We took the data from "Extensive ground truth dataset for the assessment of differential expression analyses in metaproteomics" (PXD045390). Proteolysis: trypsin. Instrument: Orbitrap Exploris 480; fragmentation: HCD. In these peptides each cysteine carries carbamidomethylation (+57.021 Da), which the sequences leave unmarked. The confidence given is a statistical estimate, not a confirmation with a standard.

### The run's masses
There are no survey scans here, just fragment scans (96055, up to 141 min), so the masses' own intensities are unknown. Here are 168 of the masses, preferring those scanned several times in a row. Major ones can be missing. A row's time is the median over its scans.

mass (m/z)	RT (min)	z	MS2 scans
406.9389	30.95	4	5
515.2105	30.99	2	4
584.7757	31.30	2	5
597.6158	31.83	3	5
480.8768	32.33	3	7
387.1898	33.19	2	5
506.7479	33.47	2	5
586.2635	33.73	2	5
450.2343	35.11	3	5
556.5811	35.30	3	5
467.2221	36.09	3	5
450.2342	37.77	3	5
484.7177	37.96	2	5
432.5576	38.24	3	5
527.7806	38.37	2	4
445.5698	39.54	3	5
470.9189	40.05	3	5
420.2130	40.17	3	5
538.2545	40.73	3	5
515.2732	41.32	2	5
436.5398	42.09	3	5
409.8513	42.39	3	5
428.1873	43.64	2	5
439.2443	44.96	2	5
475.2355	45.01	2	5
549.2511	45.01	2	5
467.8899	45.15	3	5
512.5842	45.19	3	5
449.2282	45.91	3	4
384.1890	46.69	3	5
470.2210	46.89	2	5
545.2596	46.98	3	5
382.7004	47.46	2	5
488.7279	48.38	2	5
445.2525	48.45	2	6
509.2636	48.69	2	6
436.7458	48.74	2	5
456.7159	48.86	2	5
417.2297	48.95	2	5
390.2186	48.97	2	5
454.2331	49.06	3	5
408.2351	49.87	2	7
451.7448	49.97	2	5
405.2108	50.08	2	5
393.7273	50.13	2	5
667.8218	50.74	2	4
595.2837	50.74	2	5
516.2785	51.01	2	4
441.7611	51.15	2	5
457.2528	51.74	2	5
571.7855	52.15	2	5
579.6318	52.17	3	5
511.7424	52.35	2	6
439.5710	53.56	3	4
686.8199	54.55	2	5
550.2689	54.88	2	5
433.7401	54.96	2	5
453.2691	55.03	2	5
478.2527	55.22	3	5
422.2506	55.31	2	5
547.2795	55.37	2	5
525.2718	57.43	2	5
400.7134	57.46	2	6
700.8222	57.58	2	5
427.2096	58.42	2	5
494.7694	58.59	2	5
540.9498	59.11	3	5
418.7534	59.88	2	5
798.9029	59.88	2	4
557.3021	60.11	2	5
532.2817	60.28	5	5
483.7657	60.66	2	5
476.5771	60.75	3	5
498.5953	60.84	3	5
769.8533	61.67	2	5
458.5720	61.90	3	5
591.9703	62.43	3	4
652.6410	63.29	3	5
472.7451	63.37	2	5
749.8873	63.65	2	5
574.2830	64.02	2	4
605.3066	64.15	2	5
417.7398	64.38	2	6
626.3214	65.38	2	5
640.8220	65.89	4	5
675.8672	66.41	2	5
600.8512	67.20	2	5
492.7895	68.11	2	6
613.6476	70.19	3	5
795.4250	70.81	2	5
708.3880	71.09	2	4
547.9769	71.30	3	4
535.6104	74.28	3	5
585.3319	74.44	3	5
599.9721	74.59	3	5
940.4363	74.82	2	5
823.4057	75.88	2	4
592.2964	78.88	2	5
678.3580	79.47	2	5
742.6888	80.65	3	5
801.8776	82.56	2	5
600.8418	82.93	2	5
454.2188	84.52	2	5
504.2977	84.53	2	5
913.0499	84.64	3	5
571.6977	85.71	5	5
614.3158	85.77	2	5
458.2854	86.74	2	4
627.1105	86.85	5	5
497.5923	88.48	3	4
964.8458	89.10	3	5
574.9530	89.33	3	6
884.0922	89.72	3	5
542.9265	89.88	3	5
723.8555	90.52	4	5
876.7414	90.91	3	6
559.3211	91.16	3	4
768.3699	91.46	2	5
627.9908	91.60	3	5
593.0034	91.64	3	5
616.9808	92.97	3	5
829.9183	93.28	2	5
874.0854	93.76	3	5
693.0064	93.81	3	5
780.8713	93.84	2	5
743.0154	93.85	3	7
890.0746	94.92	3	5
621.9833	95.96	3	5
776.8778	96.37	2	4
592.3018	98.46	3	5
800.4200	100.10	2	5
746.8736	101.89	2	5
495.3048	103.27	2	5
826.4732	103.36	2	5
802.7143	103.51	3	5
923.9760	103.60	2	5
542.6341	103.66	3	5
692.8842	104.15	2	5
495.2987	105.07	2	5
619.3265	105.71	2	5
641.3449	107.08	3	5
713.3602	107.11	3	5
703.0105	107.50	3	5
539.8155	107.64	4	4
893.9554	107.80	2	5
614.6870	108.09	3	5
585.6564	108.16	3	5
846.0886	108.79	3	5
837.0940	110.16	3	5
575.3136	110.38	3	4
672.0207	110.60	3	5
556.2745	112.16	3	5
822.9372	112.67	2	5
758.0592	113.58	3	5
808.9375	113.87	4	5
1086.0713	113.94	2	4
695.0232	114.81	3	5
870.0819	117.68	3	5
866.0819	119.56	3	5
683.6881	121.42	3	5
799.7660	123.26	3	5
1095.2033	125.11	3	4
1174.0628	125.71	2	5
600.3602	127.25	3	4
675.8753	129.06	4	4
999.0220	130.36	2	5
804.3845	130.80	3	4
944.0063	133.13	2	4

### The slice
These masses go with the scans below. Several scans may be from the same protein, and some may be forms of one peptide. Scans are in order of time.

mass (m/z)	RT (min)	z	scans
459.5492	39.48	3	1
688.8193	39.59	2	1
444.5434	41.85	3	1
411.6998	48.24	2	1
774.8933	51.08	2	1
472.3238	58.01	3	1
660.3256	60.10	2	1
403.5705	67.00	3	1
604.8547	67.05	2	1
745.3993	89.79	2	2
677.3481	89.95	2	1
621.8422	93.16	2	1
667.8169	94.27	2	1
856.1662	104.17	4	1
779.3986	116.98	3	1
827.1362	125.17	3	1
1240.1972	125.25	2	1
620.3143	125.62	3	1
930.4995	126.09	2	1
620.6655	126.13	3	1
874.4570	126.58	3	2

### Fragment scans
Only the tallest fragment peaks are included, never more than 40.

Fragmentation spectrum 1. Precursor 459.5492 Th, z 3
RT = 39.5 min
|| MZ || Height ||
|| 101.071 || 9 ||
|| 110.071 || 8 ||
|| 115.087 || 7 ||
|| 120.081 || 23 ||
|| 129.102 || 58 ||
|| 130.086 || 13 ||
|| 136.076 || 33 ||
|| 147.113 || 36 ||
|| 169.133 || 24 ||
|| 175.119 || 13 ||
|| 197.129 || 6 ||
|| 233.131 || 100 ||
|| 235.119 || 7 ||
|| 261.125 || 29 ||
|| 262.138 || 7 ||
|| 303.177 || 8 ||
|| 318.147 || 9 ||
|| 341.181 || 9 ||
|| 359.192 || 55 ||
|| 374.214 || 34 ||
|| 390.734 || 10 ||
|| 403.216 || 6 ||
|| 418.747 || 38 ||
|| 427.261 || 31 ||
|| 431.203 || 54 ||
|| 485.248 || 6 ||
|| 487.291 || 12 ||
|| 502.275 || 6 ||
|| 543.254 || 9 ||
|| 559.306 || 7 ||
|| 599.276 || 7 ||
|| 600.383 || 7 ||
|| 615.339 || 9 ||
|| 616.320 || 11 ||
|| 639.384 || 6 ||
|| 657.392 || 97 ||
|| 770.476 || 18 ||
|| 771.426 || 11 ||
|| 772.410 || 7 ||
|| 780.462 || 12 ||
Ranked matches:
- YPHEFSGGQAQR, secure, 99%
Protein: ATP-binding component of ABC transporter protein (oppF, Q1MDE2, Rhizobium johnstonii)
Assigned peaks: y_1 = 175.119; y_2 = 303.177; y_3 = 374.214; y_4 = 502.275; y_5 = 559.306; y_6 = 616.320; b_2 = 261.125; y_4-NH3 = 485.248; a_2 = 233.131; immonium Q = 101.071; immonium H = 110.071; immonium F = 120.081; immonium Y = 136.076
Looks chimeric with: M[Oxidation]LGLKPDK (2+, m/z 459.26): y_1 = 147.113; b_3 = 318.147; y_3 = 359.192; y_4 = 487.291; y_6 = 657.392; y_7 = 770.476

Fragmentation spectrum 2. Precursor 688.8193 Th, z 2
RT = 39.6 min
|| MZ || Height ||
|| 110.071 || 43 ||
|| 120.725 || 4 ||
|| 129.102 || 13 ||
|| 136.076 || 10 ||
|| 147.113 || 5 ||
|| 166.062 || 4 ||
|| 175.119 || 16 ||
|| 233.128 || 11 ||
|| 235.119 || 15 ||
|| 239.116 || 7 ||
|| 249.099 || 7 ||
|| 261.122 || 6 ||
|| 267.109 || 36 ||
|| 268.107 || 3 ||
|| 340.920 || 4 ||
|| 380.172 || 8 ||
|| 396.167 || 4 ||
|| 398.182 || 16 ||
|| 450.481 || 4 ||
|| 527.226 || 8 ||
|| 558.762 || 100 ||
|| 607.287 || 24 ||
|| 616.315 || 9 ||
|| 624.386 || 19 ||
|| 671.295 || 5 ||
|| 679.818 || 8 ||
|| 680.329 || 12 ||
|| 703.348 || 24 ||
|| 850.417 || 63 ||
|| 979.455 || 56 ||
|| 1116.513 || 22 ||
The same neutral mass as scan 1, in a different charge state and at about the same time. Recurring here: scan 1's b_2, y_1 and y_6.
Ranked matches:
- YPHEFSGGQAQR, secure, 99%
Protein: ATP-binding component of ABC transporter protein (oppF, Q1MDE2, Rhizobium johnstonii)
Assigned peaks: y_1 = 175.119; y_6 = 616.315; y_7 = 703.348; y_8 = 850.417; y_9 = 979.455; y_10 = 1116.513; y_10 2+ = 558.762; y_11 2+ = 607.287; b_2 = 261.122; b_3 = 398.182; b_4 = 527.226; b_3-H2O = 380.172; a_2 = 233.128; p-H2O 2+ = 679.818; int. PH = 235.119; int. HE-CO = 239.116; int. HE-H2O = 249.099; int. HE = 267.109; immonium H = 110.071; immonium Y = 136.076

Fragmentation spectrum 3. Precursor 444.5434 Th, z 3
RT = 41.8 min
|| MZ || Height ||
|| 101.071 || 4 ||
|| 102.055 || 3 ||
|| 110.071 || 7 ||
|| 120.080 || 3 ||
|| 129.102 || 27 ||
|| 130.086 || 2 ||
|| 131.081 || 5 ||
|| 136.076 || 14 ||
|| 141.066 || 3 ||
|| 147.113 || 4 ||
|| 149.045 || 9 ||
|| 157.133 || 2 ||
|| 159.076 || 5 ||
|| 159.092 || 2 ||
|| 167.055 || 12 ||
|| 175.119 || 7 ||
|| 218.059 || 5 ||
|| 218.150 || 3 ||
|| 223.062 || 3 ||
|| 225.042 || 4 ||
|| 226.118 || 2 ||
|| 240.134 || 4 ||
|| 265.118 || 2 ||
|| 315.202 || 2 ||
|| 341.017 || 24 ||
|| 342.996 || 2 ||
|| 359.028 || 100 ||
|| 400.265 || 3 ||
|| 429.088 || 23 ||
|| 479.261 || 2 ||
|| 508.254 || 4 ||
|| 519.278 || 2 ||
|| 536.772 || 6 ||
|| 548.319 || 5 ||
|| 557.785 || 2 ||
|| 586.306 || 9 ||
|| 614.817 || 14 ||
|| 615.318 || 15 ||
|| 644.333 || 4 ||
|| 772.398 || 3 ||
Ranked matches:
- GCVGWQDEPRK, probable, 90%
Protein: Uncharacterized protein (RL1449, Q1MJB6, Rhizobium johnstonii)
Assigned peaks: y_1 = 147.113; y_3 = 400.265; y_5 = 644.333; y_6 = 772.398; y_8 2+ = 508.254; y_9 2+ = 557.785; b_2 = 218.059; y_1-H2O = 129.102; y_1-NH3 = 130.086; immonium Q = 101.071; immonium E = 102.055; immonium W = 159.092

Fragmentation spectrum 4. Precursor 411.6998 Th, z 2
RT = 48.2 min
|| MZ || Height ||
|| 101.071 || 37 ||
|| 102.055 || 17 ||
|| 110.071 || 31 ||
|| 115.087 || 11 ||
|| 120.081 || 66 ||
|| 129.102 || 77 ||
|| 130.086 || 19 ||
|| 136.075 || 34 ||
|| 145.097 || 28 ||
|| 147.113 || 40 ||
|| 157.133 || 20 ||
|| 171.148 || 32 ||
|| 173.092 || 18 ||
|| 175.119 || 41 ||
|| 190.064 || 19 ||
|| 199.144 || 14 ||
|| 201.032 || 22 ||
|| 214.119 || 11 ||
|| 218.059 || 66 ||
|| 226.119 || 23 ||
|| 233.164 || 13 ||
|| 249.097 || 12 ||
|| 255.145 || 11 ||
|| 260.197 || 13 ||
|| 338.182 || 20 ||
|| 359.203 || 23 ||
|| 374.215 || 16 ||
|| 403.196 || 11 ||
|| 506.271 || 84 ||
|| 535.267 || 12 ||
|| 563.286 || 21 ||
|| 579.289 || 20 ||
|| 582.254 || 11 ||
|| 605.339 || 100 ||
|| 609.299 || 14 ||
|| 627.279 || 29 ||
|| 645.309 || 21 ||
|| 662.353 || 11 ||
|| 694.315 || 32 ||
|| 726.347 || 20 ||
Ranked matches:
- GCVFSPR, favoured, 75%
- something unlisted, outside chance, 25%
Protein: ATP-binding component of ABC transporter protein (oppF, Q1MDE2, Rhizobium johnstonii), if the peptide is right
Assigned peaks: y_1 = 175.119; y_3 = 359.203; y_4 = 506.271; y_5 = 605.339; b_2 = 218.059; y_2-NH3 = 255.145; a_2 = 190.064; immonium F = 120.081

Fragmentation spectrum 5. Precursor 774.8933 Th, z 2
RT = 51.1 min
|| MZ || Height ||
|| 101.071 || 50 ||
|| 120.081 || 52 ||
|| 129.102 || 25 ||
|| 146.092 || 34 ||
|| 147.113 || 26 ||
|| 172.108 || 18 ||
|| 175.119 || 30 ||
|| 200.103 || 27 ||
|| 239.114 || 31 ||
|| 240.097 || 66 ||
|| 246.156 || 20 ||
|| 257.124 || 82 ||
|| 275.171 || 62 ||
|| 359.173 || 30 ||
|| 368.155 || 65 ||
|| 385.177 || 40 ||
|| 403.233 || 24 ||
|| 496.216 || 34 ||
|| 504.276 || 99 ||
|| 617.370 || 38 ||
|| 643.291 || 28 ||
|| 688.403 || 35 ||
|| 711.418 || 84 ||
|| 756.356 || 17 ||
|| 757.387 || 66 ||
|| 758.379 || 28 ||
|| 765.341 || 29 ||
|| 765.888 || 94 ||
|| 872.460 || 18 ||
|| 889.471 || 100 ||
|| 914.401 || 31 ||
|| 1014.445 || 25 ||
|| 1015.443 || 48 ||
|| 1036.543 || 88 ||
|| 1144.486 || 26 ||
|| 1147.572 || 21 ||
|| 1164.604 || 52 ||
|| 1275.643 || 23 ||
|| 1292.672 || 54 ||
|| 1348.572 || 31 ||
Ranked matches:
- QQQQFNSAITQGAK, secure, 99%
Protein: Substrate-binding component of ABC transporter (pRL100464, Q1M743, Rhizobium johnstonii)
Assigned peaks: y_1 = 147.113; y_3 = 275.171; y_4 = 403.233; y_5 = 504.276; y_6 = 617.370; y_7 = 688.403; y_9 = 889.471; y_10 = 1036.543; y_11 = 1164.604; y_12 = 1292.672; b_2 = 257.124; b_3 = 385.177; y_1-H2O = 129.102; y_9-NH3 = 872.460; y_11-NH3 = 1147.572; y_12-NH3 = 1275.643; b_2-H2O = 239.114; b_2-NH3 = 240.097; b_3-NH3 = 368.155; b_4-NH3 = 496.216; b_5-NH3 = 643.291; b_6-H2O = 756.356; b_8-H2O = 914.401; a_1 = 101.071; p-H2O 2+ = 765.888; immonium F = 120.081

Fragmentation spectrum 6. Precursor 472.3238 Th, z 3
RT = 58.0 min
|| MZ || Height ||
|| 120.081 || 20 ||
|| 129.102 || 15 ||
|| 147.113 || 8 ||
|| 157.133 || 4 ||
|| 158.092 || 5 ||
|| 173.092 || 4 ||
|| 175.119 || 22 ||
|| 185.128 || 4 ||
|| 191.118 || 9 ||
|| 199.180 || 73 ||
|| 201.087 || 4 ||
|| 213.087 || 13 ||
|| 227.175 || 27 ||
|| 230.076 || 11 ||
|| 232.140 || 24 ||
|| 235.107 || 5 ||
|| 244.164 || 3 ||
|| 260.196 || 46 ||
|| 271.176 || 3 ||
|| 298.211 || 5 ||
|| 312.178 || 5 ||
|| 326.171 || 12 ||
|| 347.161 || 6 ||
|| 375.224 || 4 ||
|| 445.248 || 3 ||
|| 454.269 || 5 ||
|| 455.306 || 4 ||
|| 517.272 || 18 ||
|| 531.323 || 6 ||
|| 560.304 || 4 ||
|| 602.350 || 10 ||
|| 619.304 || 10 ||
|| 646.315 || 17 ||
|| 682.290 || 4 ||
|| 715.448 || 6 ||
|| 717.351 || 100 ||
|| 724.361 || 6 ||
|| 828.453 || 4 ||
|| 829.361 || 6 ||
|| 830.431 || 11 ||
Ranked matches: unknown

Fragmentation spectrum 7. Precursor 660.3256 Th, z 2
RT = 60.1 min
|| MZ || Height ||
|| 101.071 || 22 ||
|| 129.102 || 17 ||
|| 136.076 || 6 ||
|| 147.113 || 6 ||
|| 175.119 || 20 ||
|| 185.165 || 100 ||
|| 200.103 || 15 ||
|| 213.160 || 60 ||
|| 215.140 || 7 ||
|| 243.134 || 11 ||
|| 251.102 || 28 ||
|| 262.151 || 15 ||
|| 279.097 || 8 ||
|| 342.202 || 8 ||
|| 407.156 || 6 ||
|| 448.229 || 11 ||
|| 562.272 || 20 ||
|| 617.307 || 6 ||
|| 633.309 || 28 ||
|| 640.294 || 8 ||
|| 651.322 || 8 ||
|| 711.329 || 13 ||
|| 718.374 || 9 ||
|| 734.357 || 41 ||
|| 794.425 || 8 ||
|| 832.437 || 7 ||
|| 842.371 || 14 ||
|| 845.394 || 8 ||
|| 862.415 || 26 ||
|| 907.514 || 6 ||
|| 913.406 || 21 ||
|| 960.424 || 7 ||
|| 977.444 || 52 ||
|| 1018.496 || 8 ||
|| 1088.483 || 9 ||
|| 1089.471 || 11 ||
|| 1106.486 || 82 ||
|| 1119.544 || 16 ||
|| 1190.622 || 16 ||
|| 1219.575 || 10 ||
Ranked matches: not identified
Part of the spectrum fits: VLEDQTANWSR (2+, m/z 659.82): y_1 = 175.119; b_2 = 213.160; y_2 = 262.151; b_3 = 342.202; y_3 = 448.229; y_4 = 562.272; y_5 = 633.309; y_6 = 734.357; y_7 = 862.415; y_8 = 977.444; y_9 = 1106.486; y_10 = 1219.575

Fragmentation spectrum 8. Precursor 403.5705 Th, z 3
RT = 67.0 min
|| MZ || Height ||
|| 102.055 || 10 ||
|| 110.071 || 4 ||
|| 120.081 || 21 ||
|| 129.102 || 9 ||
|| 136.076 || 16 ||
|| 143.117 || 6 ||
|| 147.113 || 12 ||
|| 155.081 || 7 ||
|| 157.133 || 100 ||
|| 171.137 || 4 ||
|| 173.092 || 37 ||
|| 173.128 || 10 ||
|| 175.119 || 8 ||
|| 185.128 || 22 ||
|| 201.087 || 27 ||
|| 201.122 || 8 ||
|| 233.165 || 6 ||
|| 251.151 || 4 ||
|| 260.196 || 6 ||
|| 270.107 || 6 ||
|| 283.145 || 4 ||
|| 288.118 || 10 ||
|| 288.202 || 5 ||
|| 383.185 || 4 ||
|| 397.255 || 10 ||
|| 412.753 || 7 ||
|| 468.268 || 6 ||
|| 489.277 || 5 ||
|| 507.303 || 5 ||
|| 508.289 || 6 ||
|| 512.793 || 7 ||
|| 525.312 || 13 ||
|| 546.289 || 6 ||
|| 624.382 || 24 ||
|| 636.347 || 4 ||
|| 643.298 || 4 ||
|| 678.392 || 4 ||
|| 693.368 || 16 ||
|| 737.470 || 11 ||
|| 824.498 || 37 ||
Ranked matches:
- AIAESLVQHLK, secure, 99%
Protein: Substrate-binding component of ABC transporter (pRL100464, Q1M743, Rhizobium johnstonii)
Assigned peaks: y_1 = 147.113; y_2 = 260.196; y_3 = 397.255; y_4 = 525.312; y_5 = 624.382; y_6 = 737.470; y_7 = 824.498; y_7 2+ = 412.753; y_9 2+ = 512.793; b_2 = 185.128; y_1-H2O = 129.102; y_4-H2O = 507.303; y_4-NH3 = 508.289; y_8-H2O 2+ = 468.268; a_2 = 157.133; int. AE-CO = 173.092; int. SL-CO = 173.128; int. AE = 201.087; int. SL = 201.122; int. HL = 251.151; int. AES-H2O = 270.107; int. AES = 288.118; immonium E = 102.055; immonium H = 110.071

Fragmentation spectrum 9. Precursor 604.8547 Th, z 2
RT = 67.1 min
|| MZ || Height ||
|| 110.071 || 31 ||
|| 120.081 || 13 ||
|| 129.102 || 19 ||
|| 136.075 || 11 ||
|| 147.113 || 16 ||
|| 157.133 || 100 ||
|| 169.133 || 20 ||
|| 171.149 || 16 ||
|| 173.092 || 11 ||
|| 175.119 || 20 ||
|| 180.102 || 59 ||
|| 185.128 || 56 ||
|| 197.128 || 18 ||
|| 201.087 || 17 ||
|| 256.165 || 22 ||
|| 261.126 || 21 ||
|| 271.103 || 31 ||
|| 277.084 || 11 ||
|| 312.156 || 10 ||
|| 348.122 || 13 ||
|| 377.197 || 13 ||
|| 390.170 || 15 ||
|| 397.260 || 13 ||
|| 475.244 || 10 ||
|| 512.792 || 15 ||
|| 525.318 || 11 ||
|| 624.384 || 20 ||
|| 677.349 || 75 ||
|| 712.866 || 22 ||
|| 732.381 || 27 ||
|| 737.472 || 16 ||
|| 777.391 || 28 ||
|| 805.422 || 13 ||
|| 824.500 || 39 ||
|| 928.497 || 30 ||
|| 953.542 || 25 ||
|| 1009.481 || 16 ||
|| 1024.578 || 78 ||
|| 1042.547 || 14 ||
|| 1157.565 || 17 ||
Same neutral mass as scan 8, at another charge and at about the same time. Shared peaks include that scan's b_2, y_1, y_3, y_4, y_5, y_6, y_7 and y_9 2+.
Ranked matches:
- AIAESLVQHLK, secure, 99%
Protein: Substrate-binding component of ABC transporter (pRL100464, Q1M743, Rhizobium johnstonii)
Assigned peaks: y_1 = 147.113; y_3 = 397.260; y_4 = 525.318; y_5 = 624.384; y_6 = 737.472; y_7 = 824.500; y_8 = 953.542; y_9 = 1024.578; y_9 2+ = 512.792; b_2 = 185.128; b_3 = 256.165; y_1-H2O = 129.102; a_2 = 157.133; int. AE-CO = 173.092; int. AE = 201.087; immonium H = 110.071
Looks chimeric with: IM[Oxidation]EAPVDNPVKENWR (3+, m/z 605.30): y_1 = 175.119; b_2 = 261.126; b_3 = 390.170; y_3 = 475.244; y_5 = 732.381; y_7 = 928.497; y_8 = 1042.547; y_9 = 1157.565

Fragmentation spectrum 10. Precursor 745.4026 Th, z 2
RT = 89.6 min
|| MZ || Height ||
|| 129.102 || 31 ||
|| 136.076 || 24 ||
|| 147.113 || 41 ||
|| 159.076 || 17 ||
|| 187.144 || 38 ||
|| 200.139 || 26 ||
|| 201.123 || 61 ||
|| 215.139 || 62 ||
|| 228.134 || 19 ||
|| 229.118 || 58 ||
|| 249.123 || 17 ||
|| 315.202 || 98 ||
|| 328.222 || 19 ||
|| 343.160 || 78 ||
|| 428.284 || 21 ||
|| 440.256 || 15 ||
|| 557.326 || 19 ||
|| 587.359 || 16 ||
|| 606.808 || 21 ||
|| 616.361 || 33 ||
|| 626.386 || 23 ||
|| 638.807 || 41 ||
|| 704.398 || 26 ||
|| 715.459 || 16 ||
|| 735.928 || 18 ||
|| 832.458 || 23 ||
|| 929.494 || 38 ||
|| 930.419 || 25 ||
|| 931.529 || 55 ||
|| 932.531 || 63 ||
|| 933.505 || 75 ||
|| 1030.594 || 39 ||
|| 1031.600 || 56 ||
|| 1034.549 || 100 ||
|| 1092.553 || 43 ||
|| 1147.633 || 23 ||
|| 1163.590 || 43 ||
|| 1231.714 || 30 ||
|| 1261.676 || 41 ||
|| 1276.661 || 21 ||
Ranked matches:
- VENLTTQFELPAK, secure, 99%
Protein: ATP-binding component of ABC transporter protein (oppF, Q1MDE2, Rhizobium johnstonii)
Assigned peaks: y_1 = 147.113; y_3 = 315.202; y_4 = 428.284; y_5 = 557.326; y_6 = 704.398; y_7 = 832.458; y_8 = 933.505; y_9 = 1034.549; y_10 = 1147.633; y_11 = 1261.676; b_2 = 229.118; b_3 = 343.160; y_1-H2O = 129.102; y_2-H2O = 200.139; a_2 = 201.123; int. LT-CO = 187.144; int. LT = 215.139; int. NL = 228.134

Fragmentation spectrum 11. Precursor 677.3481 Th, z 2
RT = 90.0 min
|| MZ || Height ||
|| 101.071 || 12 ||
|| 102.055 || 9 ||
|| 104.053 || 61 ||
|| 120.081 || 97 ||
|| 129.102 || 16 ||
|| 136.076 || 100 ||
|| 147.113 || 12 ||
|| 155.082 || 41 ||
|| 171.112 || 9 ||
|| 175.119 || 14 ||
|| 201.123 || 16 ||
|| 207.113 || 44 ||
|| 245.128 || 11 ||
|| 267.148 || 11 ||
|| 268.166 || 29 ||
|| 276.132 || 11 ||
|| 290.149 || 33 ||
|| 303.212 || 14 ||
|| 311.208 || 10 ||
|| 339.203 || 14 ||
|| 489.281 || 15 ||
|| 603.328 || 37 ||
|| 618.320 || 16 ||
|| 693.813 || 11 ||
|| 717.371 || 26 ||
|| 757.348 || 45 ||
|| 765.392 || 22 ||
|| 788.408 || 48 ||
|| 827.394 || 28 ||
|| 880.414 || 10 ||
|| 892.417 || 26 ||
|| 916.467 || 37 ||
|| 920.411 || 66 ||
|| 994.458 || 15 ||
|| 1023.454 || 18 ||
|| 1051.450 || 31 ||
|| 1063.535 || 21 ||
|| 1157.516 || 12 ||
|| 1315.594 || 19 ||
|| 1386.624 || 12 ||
Ranked matches:
- AAFFQANPSLMR isolated at M+1, secure, 99%
Protein: Uncharacterized protein (RL1449, Q1MJB6, Rhizobium johnstonii)
Assigned peaks: y_1 = 175.119; y_5 = 603.328; y_6 = 717.371; y_7 = 788.408; y_8 = 916.467; y_9 = 1063.535; b_3 = 290.149; immonium Q = 101.071; immonium M = 104.053; immonium F = 120.081

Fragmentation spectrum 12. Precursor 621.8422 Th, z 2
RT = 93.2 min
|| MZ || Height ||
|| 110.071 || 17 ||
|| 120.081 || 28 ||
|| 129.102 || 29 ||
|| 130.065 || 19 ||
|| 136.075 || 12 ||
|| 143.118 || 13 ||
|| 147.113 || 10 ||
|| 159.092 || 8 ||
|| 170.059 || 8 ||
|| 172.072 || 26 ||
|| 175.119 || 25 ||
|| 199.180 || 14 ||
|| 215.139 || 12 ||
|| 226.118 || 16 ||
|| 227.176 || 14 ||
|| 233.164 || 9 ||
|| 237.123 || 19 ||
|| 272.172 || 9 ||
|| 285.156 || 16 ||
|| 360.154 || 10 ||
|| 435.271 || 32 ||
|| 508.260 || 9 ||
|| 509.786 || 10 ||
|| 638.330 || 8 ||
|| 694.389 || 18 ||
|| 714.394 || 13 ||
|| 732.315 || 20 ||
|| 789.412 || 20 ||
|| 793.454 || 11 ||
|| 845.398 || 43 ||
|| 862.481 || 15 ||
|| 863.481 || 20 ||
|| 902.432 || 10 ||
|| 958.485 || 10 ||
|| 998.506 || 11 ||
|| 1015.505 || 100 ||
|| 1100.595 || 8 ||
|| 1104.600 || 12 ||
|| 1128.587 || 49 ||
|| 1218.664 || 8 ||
Ranked matches: not identified

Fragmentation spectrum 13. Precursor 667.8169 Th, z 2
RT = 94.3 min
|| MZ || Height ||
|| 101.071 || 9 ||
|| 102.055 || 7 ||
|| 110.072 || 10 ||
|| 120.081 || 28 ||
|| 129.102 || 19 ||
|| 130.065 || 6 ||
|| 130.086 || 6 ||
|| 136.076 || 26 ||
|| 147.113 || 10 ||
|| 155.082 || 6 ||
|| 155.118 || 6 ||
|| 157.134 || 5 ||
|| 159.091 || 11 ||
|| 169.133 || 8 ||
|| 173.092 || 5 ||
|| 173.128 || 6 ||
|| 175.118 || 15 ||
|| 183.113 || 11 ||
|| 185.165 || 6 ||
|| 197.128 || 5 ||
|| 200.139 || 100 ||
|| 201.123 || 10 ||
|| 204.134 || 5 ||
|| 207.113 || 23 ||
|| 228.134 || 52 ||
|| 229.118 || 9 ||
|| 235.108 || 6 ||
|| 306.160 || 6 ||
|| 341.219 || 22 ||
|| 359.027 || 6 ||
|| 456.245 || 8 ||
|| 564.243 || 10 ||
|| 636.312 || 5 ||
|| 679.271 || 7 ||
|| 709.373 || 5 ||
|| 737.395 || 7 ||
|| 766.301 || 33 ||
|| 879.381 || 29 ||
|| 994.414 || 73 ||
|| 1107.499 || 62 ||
Ranked matches:
- NLLDLSDEEMR, secure, 99%
Protein: ATP-binding component of ABC transporter protein (oppF, Q1MDE2, Rhizobium johnstonii)
Assigned peaks: y_1 = 175.118; y_2 = 306.160; y_4 = 564.243; y_5 = 679.271; y_6 = 766.301; y_7 = 879.381; y_8 = 994.414; y_9 = 1107.499; b_2 = 228.134; b_3 = 341.219; b_4 = 456.245; a_2 = 200.139; int. LS-CO = 173.128; int. LS-H2O = 183.113; int. LS = 201.123; int. LD = 229.118; immonium E = 102.055

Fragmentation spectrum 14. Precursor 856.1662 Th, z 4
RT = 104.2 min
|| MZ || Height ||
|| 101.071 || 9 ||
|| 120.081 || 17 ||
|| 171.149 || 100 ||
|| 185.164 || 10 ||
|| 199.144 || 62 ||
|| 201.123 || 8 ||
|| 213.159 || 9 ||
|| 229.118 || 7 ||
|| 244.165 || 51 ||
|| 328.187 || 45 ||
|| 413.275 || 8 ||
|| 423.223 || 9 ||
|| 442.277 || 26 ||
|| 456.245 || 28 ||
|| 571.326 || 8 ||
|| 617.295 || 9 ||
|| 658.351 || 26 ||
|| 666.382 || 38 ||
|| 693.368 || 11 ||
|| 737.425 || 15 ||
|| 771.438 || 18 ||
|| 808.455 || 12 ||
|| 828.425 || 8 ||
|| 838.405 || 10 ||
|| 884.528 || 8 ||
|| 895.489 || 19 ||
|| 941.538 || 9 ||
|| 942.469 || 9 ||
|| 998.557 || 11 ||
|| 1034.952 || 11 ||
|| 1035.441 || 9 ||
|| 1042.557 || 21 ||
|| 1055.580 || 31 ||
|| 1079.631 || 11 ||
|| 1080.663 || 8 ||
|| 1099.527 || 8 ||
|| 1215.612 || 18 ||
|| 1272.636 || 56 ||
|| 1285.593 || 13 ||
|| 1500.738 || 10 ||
Ranked matches:
- VVEAGDCATVFDHPAHPYTQALFSAAPIPDPK, probable, 90%
Protein: ATP-binding component of ABC transporter protein (oppF, Q1MDE2, Rhizobium johnstonii)
Assigned peaks: y_2 = 244.165; y_6 = 666.382; y_7 = 737.425; y_8 = 808.455; y_9 = 895.489; y_10 = 1042.557; b_2 = 199.144; b_3 = 328.187; b_5 = 456.245; a_2 = 171.149; int. TV = 201.123; int. VE = 229.118; int. PIPD = 423.223; immonium Q = 101.071; immonium F = 120.081
Looks chimeric with: VLDIGCGGGLLSEPVAR (2+, m/z 856.95): b_2 = 213.159; y_4 = 442.277; y_6 = 658.351; y_7 = 771.438; y_9 = 941.538; b_10 = 942.469; y_10 = 998.557; y_11 = 1055.580; y_12 = 1215.612; y_13 = 1272.636; y_15 = 1500.738

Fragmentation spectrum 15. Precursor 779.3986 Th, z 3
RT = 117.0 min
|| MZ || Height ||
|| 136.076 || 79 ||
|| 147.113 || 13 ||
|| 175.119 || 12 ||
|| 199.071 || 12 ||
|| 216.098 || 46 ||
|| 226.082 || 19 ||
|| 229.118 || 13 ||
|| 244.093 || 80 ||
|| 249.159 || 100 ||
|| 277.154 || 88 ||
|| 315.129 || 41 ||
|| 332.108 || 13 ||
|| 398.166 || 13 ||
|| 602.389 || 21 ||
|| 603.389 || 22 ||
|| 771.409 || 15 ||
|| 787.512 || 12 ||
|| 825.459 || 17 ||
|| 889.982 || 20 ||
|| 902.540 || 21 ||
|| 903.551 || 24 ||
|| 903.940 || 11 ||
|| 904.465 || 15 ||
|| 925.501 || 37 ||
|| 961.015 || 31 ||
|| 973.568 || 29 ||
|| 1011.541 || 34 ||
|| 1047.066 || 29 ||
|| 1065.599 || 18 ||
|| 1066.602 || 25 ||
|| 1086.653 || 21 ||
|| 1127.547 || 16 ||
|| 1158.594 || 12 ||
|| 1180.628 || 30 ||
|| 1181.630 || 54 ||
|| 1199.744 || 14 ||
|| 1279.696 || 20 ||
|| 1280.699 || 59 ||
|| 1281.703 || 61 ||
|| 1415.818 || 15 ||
Ranked matches:
- NEATAAESFSELLTEKDVLLR, probable, 90%
Protein: Blue-light-activated histidine kinase (RL0448, Q1MM63, Rhizobium johnstonii)
Assigned peaks: y_1 = 175.119; y_8 = 973.568; y_9 = 1086.653; y_10 = 1199.744; y_12 = 1415.818; y_14 2+ = 825.459; y_15 2+ = 889.982; y_16 2+ = 925.501; y_17 2+ = 961.015; y_18 2+ = 1011.541; y_19 2+ = 1047.066; b_2 = 244.093; b_3 = 315.129; b_2-H2O = 226.082; b_4-H2O = 398.166; a_2 = 216.098

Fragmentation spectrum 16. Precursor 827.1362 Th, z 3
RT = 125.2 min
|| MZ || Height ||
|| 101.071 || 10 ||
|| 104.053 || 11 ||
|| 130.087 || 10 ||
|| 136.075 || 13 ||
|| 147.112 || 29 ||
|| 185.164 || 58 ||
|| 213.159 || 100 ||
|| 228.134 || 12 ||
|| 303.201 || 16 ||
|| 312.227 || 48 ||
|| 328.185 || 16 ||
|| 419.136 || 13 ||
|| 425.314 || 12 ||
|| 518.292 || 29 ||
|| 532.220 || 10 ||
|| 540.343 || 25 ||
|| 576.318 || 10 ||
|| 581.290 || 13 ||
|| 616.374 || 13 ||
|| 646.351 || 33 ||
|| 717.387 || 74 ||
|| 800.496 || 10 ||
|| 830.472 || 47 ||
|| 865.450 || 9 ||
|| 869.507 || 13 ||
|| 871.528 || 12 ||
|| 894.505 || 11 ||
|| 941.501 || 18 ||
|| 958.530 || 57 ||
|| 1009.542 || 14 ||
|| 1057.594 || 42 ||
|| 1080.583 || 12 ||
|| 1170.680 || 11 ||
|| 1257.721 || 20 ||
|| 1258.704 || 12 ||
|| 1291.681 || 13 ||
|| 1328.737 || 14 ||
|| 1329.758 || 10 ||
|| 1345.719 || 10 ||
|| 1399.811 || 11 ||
Ranked matches:
- VIVLDPVDSAAAASLVQLAQSQGVK, probable, 90%
Protein: Substrate-binding component of ABC transporter (pRL100464, Q1M743, Rhizobium johnstonii)
Assigned peaks: y_1 = 147.112; y_3 = 303.201; y_5 = 518.292; y_6 = 646.351; y_7 = 717.387; y_8 = 830.472; y_9 = 958.530; y_10 = 1057.594; y_11 = 1170.680; y_12 = 1257.721; y_13 = 1328.737; b_2 = 213.159; b_3 = 312.227; b_4 = 425.314; b_5 = 540.343; b_10 = 1009.542; b_11 = 1080.583; y_1-NH3 = 130.087; y_9-NH3 = 941.501; b_14-H2O = 1291.681; a_2 = 185.164; int. VQ = 228.134; int. VLD = 328.185; immonium Q = 101.071

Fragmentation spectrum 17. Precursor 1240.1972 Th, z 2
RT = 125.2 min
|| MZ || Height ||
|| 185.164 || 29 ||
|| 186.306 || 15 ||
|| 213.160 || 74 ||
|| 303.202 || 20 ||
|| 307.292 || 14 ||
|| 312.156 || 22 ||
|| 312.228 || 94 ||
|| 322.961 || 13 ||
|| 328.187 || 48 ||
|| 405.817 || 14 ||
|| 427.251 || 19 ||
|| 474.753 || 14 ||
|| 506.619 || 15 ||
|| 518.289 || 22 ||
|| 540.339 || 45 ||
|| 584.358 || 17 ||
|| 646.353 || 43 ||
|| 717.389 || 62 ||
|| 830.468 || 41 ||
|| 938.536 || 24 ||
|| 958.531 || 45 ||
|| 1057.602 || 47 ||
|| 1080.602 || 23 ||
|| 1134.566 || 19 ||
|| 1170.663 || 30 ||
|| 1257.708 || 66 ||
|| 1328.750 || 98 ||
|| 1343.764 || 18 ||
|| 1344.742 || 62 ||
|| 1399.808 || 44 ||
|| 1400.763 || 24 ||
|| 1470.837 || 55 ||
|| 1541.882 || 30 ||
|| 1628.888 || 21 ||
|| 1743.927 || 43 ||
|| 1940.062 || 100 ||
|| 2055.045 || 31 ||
The same neutral mass as scan 16, at another charge and at about the same time. Shared peaks include scan 16's y_6, y_7, y_8, y_9, y_10, y_11, y_12 and y_13.
Ranked matches:
- VIVLDPVDSAAAASLVQLAQSQGVK, secure, 99%
Protein: Substrate-binding component of ABC transporter (pRL100464, Q1M743, Rhizobium johnstonii)
Assigned peaks: y_3 = 303.202; y_5 = 518.289; y_6 = 646.353; y_7 = 717.389; y_8 = 830.468; y_9 = 958.531; y_10 = 1057.602; y_11 = 1170.663; y_12 = 1257.708; y_13 = 1328.750; y_14 = 1399.808; y_15 = 1470.837; y_16 = 1541.882; y_17 = 1628.888; y_18 = 1743.927; y_20 = 1940.062; y_21 = 2055.045; b_2 = 213.160; b_3 = 312.228; b_5 = 540.339; b_9 = 938.536; b_11 = 1080.602; a_2 = 185.164; int. DPV = 312.156; int. VLD = 328.187

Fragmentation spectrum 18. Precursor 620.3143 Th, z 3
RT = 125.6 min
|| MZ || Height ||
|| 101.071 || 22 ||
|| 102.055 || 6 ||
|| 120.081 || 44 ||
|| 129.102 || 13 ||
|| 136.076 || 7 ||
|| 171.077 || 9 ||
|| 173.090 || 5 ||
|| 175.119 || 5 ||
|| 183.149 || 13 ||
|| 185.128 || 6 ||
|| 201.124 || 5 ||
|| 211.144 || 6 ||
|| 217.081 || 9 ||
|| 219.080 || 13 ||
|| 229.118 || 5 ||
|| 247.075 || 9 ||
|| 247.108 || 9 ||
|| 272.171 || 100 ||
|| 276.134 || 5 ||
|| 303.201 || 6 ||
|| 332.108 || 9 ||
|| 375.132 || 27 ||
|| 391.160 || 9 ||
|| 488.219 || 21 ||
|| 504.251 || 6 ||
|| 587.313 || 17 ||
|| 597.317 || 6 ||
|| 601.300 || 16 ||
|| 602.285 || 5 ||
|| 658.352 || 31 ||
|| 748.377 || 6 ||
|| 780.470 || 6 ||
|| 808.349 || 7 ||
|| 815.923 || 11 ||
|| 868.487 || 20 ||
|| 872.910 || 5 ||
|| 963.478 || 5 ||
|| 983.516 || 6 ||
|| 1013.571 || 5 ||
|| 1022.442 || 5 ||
Ranked matches:
- DMQIIFQDPIASLDPR, secure, 99%
Protein: ATP-binding component of ABC transporter protein (oppF, Q1MDE2, Rhizobium johnstonii)
Assigned peaks: y_1 = 175.119; y_2 = 272.171; y_5 = 587.313; y_6 = 658.352; y_8 = 868.487; y_9 = 983.516; b_2 = 247.075; b_3 = 375.132; b_4 = 488.219; b_5 = 601.300; b_6 = 748.377; a_2 = 219.080; int. PI-CO = 183.149; int. IA = 185.128; int. SL = 201.124; int. PI = 211.144; int. LD = 229.118; int. FQ = 276.134; int. FQD = 391.160; immonium Q = 101.071; immonium F = 120.081

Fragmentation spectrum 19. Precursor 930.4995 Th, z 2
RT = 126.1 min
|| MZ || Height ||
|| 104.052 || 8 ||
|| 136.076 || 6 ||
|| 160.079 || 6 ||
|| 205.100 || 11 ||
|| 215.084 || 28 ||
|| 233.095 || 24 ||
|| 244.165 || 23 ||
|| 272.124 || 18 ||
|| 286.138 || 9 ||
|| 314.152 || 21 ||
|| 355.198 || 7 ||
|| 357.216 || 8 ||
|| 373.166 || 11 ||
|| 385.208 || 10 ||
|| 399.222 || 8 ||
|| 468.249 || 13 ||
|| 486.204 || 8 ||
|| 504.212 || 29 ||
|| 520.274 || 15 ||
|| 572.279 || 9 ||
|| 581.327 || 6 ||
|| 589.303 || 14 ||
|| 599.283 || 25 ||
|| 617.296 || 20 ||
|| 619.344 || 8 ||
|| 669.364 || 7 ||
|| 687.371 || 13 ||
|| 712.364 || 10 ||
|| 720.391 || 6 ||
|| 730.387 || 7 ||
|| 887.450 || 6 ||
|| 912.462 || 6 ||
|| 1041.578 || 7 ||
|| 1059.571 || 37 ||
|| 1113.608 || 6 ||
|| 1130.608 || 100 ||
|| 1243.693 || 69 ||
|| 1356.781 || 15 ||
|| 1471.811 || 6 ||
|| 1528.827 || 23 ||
Ranked matches:
- MTVGDIIAEPLTVFEPK, secure, 99%
Protein: ATP-binding component of ABC transporter protein (oppF, Q1MDE2, Rhizobium johnstonii)
Assigned peaks: y_2 = 244.165; y_4 = 520.274; y_5 = 619.344; y_6 = 720.391; y_9 = 1059.571; y_10 = 1130.608; y_11 = 1243.693; y_12 = 1356.781; y_13 = 1471.811; y_14 = 1528.827; b_2 = 233.095; b_5 = 504.212; b_6 = 617.296; y_3-H2O = 355.198; b_2-H2O = 215.084; b_3-H2O = 314.152; b_5-H2O = 486.204; b_6-H2O = 599.283; b_7-H2O = 712.364; a_2 = 205.100; a_6 = 589.303; int. VGD = 272.124; int. GDI = 286.138; int. VGDI = 385.208; int. GDII = 399.222; int. PLTVFE = 687.371; immonium M = 104.052

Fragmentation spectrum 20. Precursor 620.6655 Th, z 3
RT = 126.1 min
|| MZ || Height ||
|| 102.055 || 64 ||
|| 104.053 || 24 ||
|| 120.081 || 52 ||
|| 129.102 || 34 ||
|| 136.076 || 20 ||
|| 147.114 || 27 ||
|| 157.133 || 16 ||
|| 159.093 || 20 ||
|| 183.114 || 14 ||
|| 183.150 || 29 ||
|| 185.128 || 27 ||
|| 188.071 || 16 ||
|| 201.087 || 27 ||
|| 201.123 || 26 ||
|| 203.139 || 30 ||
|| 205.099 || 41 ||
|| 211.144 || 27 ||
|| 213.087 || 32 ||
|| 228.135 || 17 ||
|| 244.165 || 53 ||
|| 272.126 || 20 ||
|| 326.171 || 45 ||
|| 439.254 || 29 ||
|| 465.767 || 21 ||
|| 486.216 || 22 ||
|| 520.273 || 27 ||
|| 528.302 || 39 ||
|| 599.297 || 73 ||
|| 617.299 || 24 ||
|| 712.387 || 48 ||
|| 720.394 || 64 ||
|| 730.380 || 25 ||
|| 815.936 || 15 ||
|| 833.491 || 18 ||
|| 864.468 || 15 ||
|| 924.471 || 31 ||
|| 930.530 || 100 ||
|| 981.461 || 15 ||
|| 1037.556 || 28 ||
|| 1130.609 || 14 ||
The same neutral mass as scan 19, in a different charge state and at about the same time. The peaks in common include scan 19's b_6, y_2, y_4, y_6 and y_10.
Ranked matches:
- MTVGDIIAEPLTVFEPK, secure, 99%
Protein: ATP-binding component of ABC transporter protein (oppF, Q1MDE2, Rhizobium johnstonii)
Assigned peaks: y_1 = 147.114; y_2 = 244.165; y_4 = 520.273; y_6 = 720.394; y_7 = 833.491; y_8 = 930.530; y_8 2+ = 465.767; y_10 = 1130.609; b_6 = 617.299; b_7 = 730.380; y_1-H2O = 129.102; b_6-H2O = 599.297; a_2 = 205.099; int. IA-CO = 157.133; int. TV-H2O = 183.114; int. PL-CO = 183.150; int. IA = 185.128; int. AE = 201.087; int. TV = 201.123; int. PL = 211.144; int. VGD = 272.126; immonium E = 102.055; immonium M = 104.053; immonium F = 120.081

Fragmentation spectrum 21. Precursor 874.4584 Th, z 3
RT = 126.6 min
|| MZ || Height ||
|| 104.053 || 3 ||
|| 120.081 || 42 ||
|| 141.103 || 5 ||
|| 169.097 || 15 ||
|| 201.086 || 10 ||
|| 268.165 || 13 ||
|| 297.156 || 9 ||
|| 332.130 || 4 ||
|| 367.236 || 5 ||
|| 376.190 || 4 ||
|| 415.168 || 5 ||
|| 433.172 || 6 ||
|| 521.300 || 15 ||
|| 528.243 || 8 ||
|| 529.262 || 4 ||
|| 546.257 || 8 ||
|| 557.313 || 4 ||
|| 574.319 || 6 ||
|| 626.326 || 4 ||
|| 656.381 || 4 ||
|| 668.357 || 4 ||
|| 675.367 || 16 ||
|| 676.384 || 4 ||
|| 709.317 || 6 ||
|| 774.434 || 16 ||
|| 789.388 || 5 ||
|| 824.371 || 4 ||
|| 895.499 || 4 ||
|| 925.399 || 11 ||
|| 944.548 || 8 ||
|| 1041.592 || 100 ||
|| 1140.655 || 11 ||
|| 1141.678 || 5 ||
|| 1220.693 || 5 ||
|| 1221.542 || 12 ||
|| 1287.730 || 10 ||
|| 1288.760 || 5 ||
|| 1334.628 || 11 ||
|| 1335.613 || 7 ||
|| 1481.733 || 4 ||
Ranked matches:
- AEMTLYDTPAQLFVPAVVTAENLK, secure, 99%
Protein: Substrate-binding component of ABC transporter (pRL100464, Q1M743, Rhizobium johnstonii)
Assigned peaks: y_5 = 574.319; y_6 = 675.367; y_7 = 774.434; y_9 = 944.548; y_10 = 1041.592; y_10 2+ = 521.300; y_11 = 1140.655; y_12 = 1287.730; b_2 = 201.086; b_3 = 332.130; b_4 = 433.172; b_5 = 546.257; b_6 = 709.317; b_8 = 925.399; b_11 = 1221.542; b_12 = 1334.628; b_4-H2O = 415.168; b_5-H2O = 528.243; int. PA-CO = 141.103; int. PA = 169.097; int. VPA = 268.165; int. PAQ = 297.156; int. VPAV = 367.236; immonium M = 104.053; immonium F = 120.081

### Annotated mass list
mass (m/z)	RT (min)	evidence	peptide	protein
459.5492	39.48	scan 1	YPHEFSGGQAQR	oppF
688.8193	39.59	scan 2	YPHEFSGGQAQR	oppF
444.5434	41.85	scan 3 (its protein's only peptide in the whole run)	GCVGWQDEPRK	Uncharacterized protein (Q1MJB6) (rests on one peptide)
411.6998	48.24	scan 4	GCVFSPR (uncertain)	oppF, if the peptide is right
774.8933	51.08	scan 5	QQQQFNSAITQGAK	Substrate-binding component of ABC transporter (Q1M743)
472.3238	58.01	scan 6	unassigned	-
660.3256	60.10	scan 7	unassigned	-
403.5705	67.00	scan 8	AIAESLVQHLK	Substrate-binding component of ABC transporter (Q1M743)
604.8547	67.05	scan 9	AIAESLVQHLK	Substrate-binding component of ABC transporter (Q1M743)
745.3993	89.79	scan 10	VENLTTQFELPAK	oppF
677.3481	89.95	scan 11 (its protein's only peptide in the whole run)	AAFFQANPSLMR isolated at M+1	Uncharacterized protein (Q1MJB6) (rests on one peptide)
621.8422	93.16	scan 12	unassigned	-
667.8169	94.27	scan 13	NLLDLSDEEMR	oppF
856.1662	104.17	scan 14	VVEAGDCATVFDHPAHPYTQALFSAAPIPDPK	oppF
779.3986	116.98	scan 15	NEATAAESFSELLTEKDVLLR	Blue-light-activated histidine kinase (Q1MM63)
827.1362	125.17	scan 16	VIVLDPVDSAAAASLVQLAQSQGVK	Substrate-binding component of ABC transporter (Q1M743)
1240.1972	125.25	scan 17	VIVLDPVDSAAAASLVQLAQSQGVK	Substrate-binding component of ABC transporter (Q1M743)
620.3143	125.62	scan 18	DMQIIFQDPIASLDPR	oppF
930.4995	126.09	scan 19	MTVGDIIAEPLTVFEPK	oppF
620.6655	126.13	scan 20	MTVGDIIAEPLTVFEPK	oppF
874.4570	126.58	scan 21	AEMTLYDTPAQLFVPAVVTAENLK	Substrate-binding component of ABC transporter (Q1M743)

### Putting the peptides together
- Scans 1, 2, 10, 13, 14, 18, 19 and 20: 6 peptides of ATP-binding component of ABC transporter protein (oppF, Q1MDE2, Rhizobium johnstonii). These scans cover residues 9-21, 80-90, 95-127, 154-165 and 236-267 of its 328 residues. Scan 4 may belong here too.
- Scans 3 and 11: 2 peptides of Uncharacterized protein (RL1449, Q1MJB6, Rhizobium johnstonii). These scans cover residues 170-181 and 266-276 of its 316 residues.
- Scans 5, 8, 9, 16, 17 and 21: 4 peptides of Substrate-binding component of ABC transporter (pRL100464, Q1M743, Rhizobium johnstonii). These scans cover residues 82-120, 147-157 and 304-327 of its 357 residues.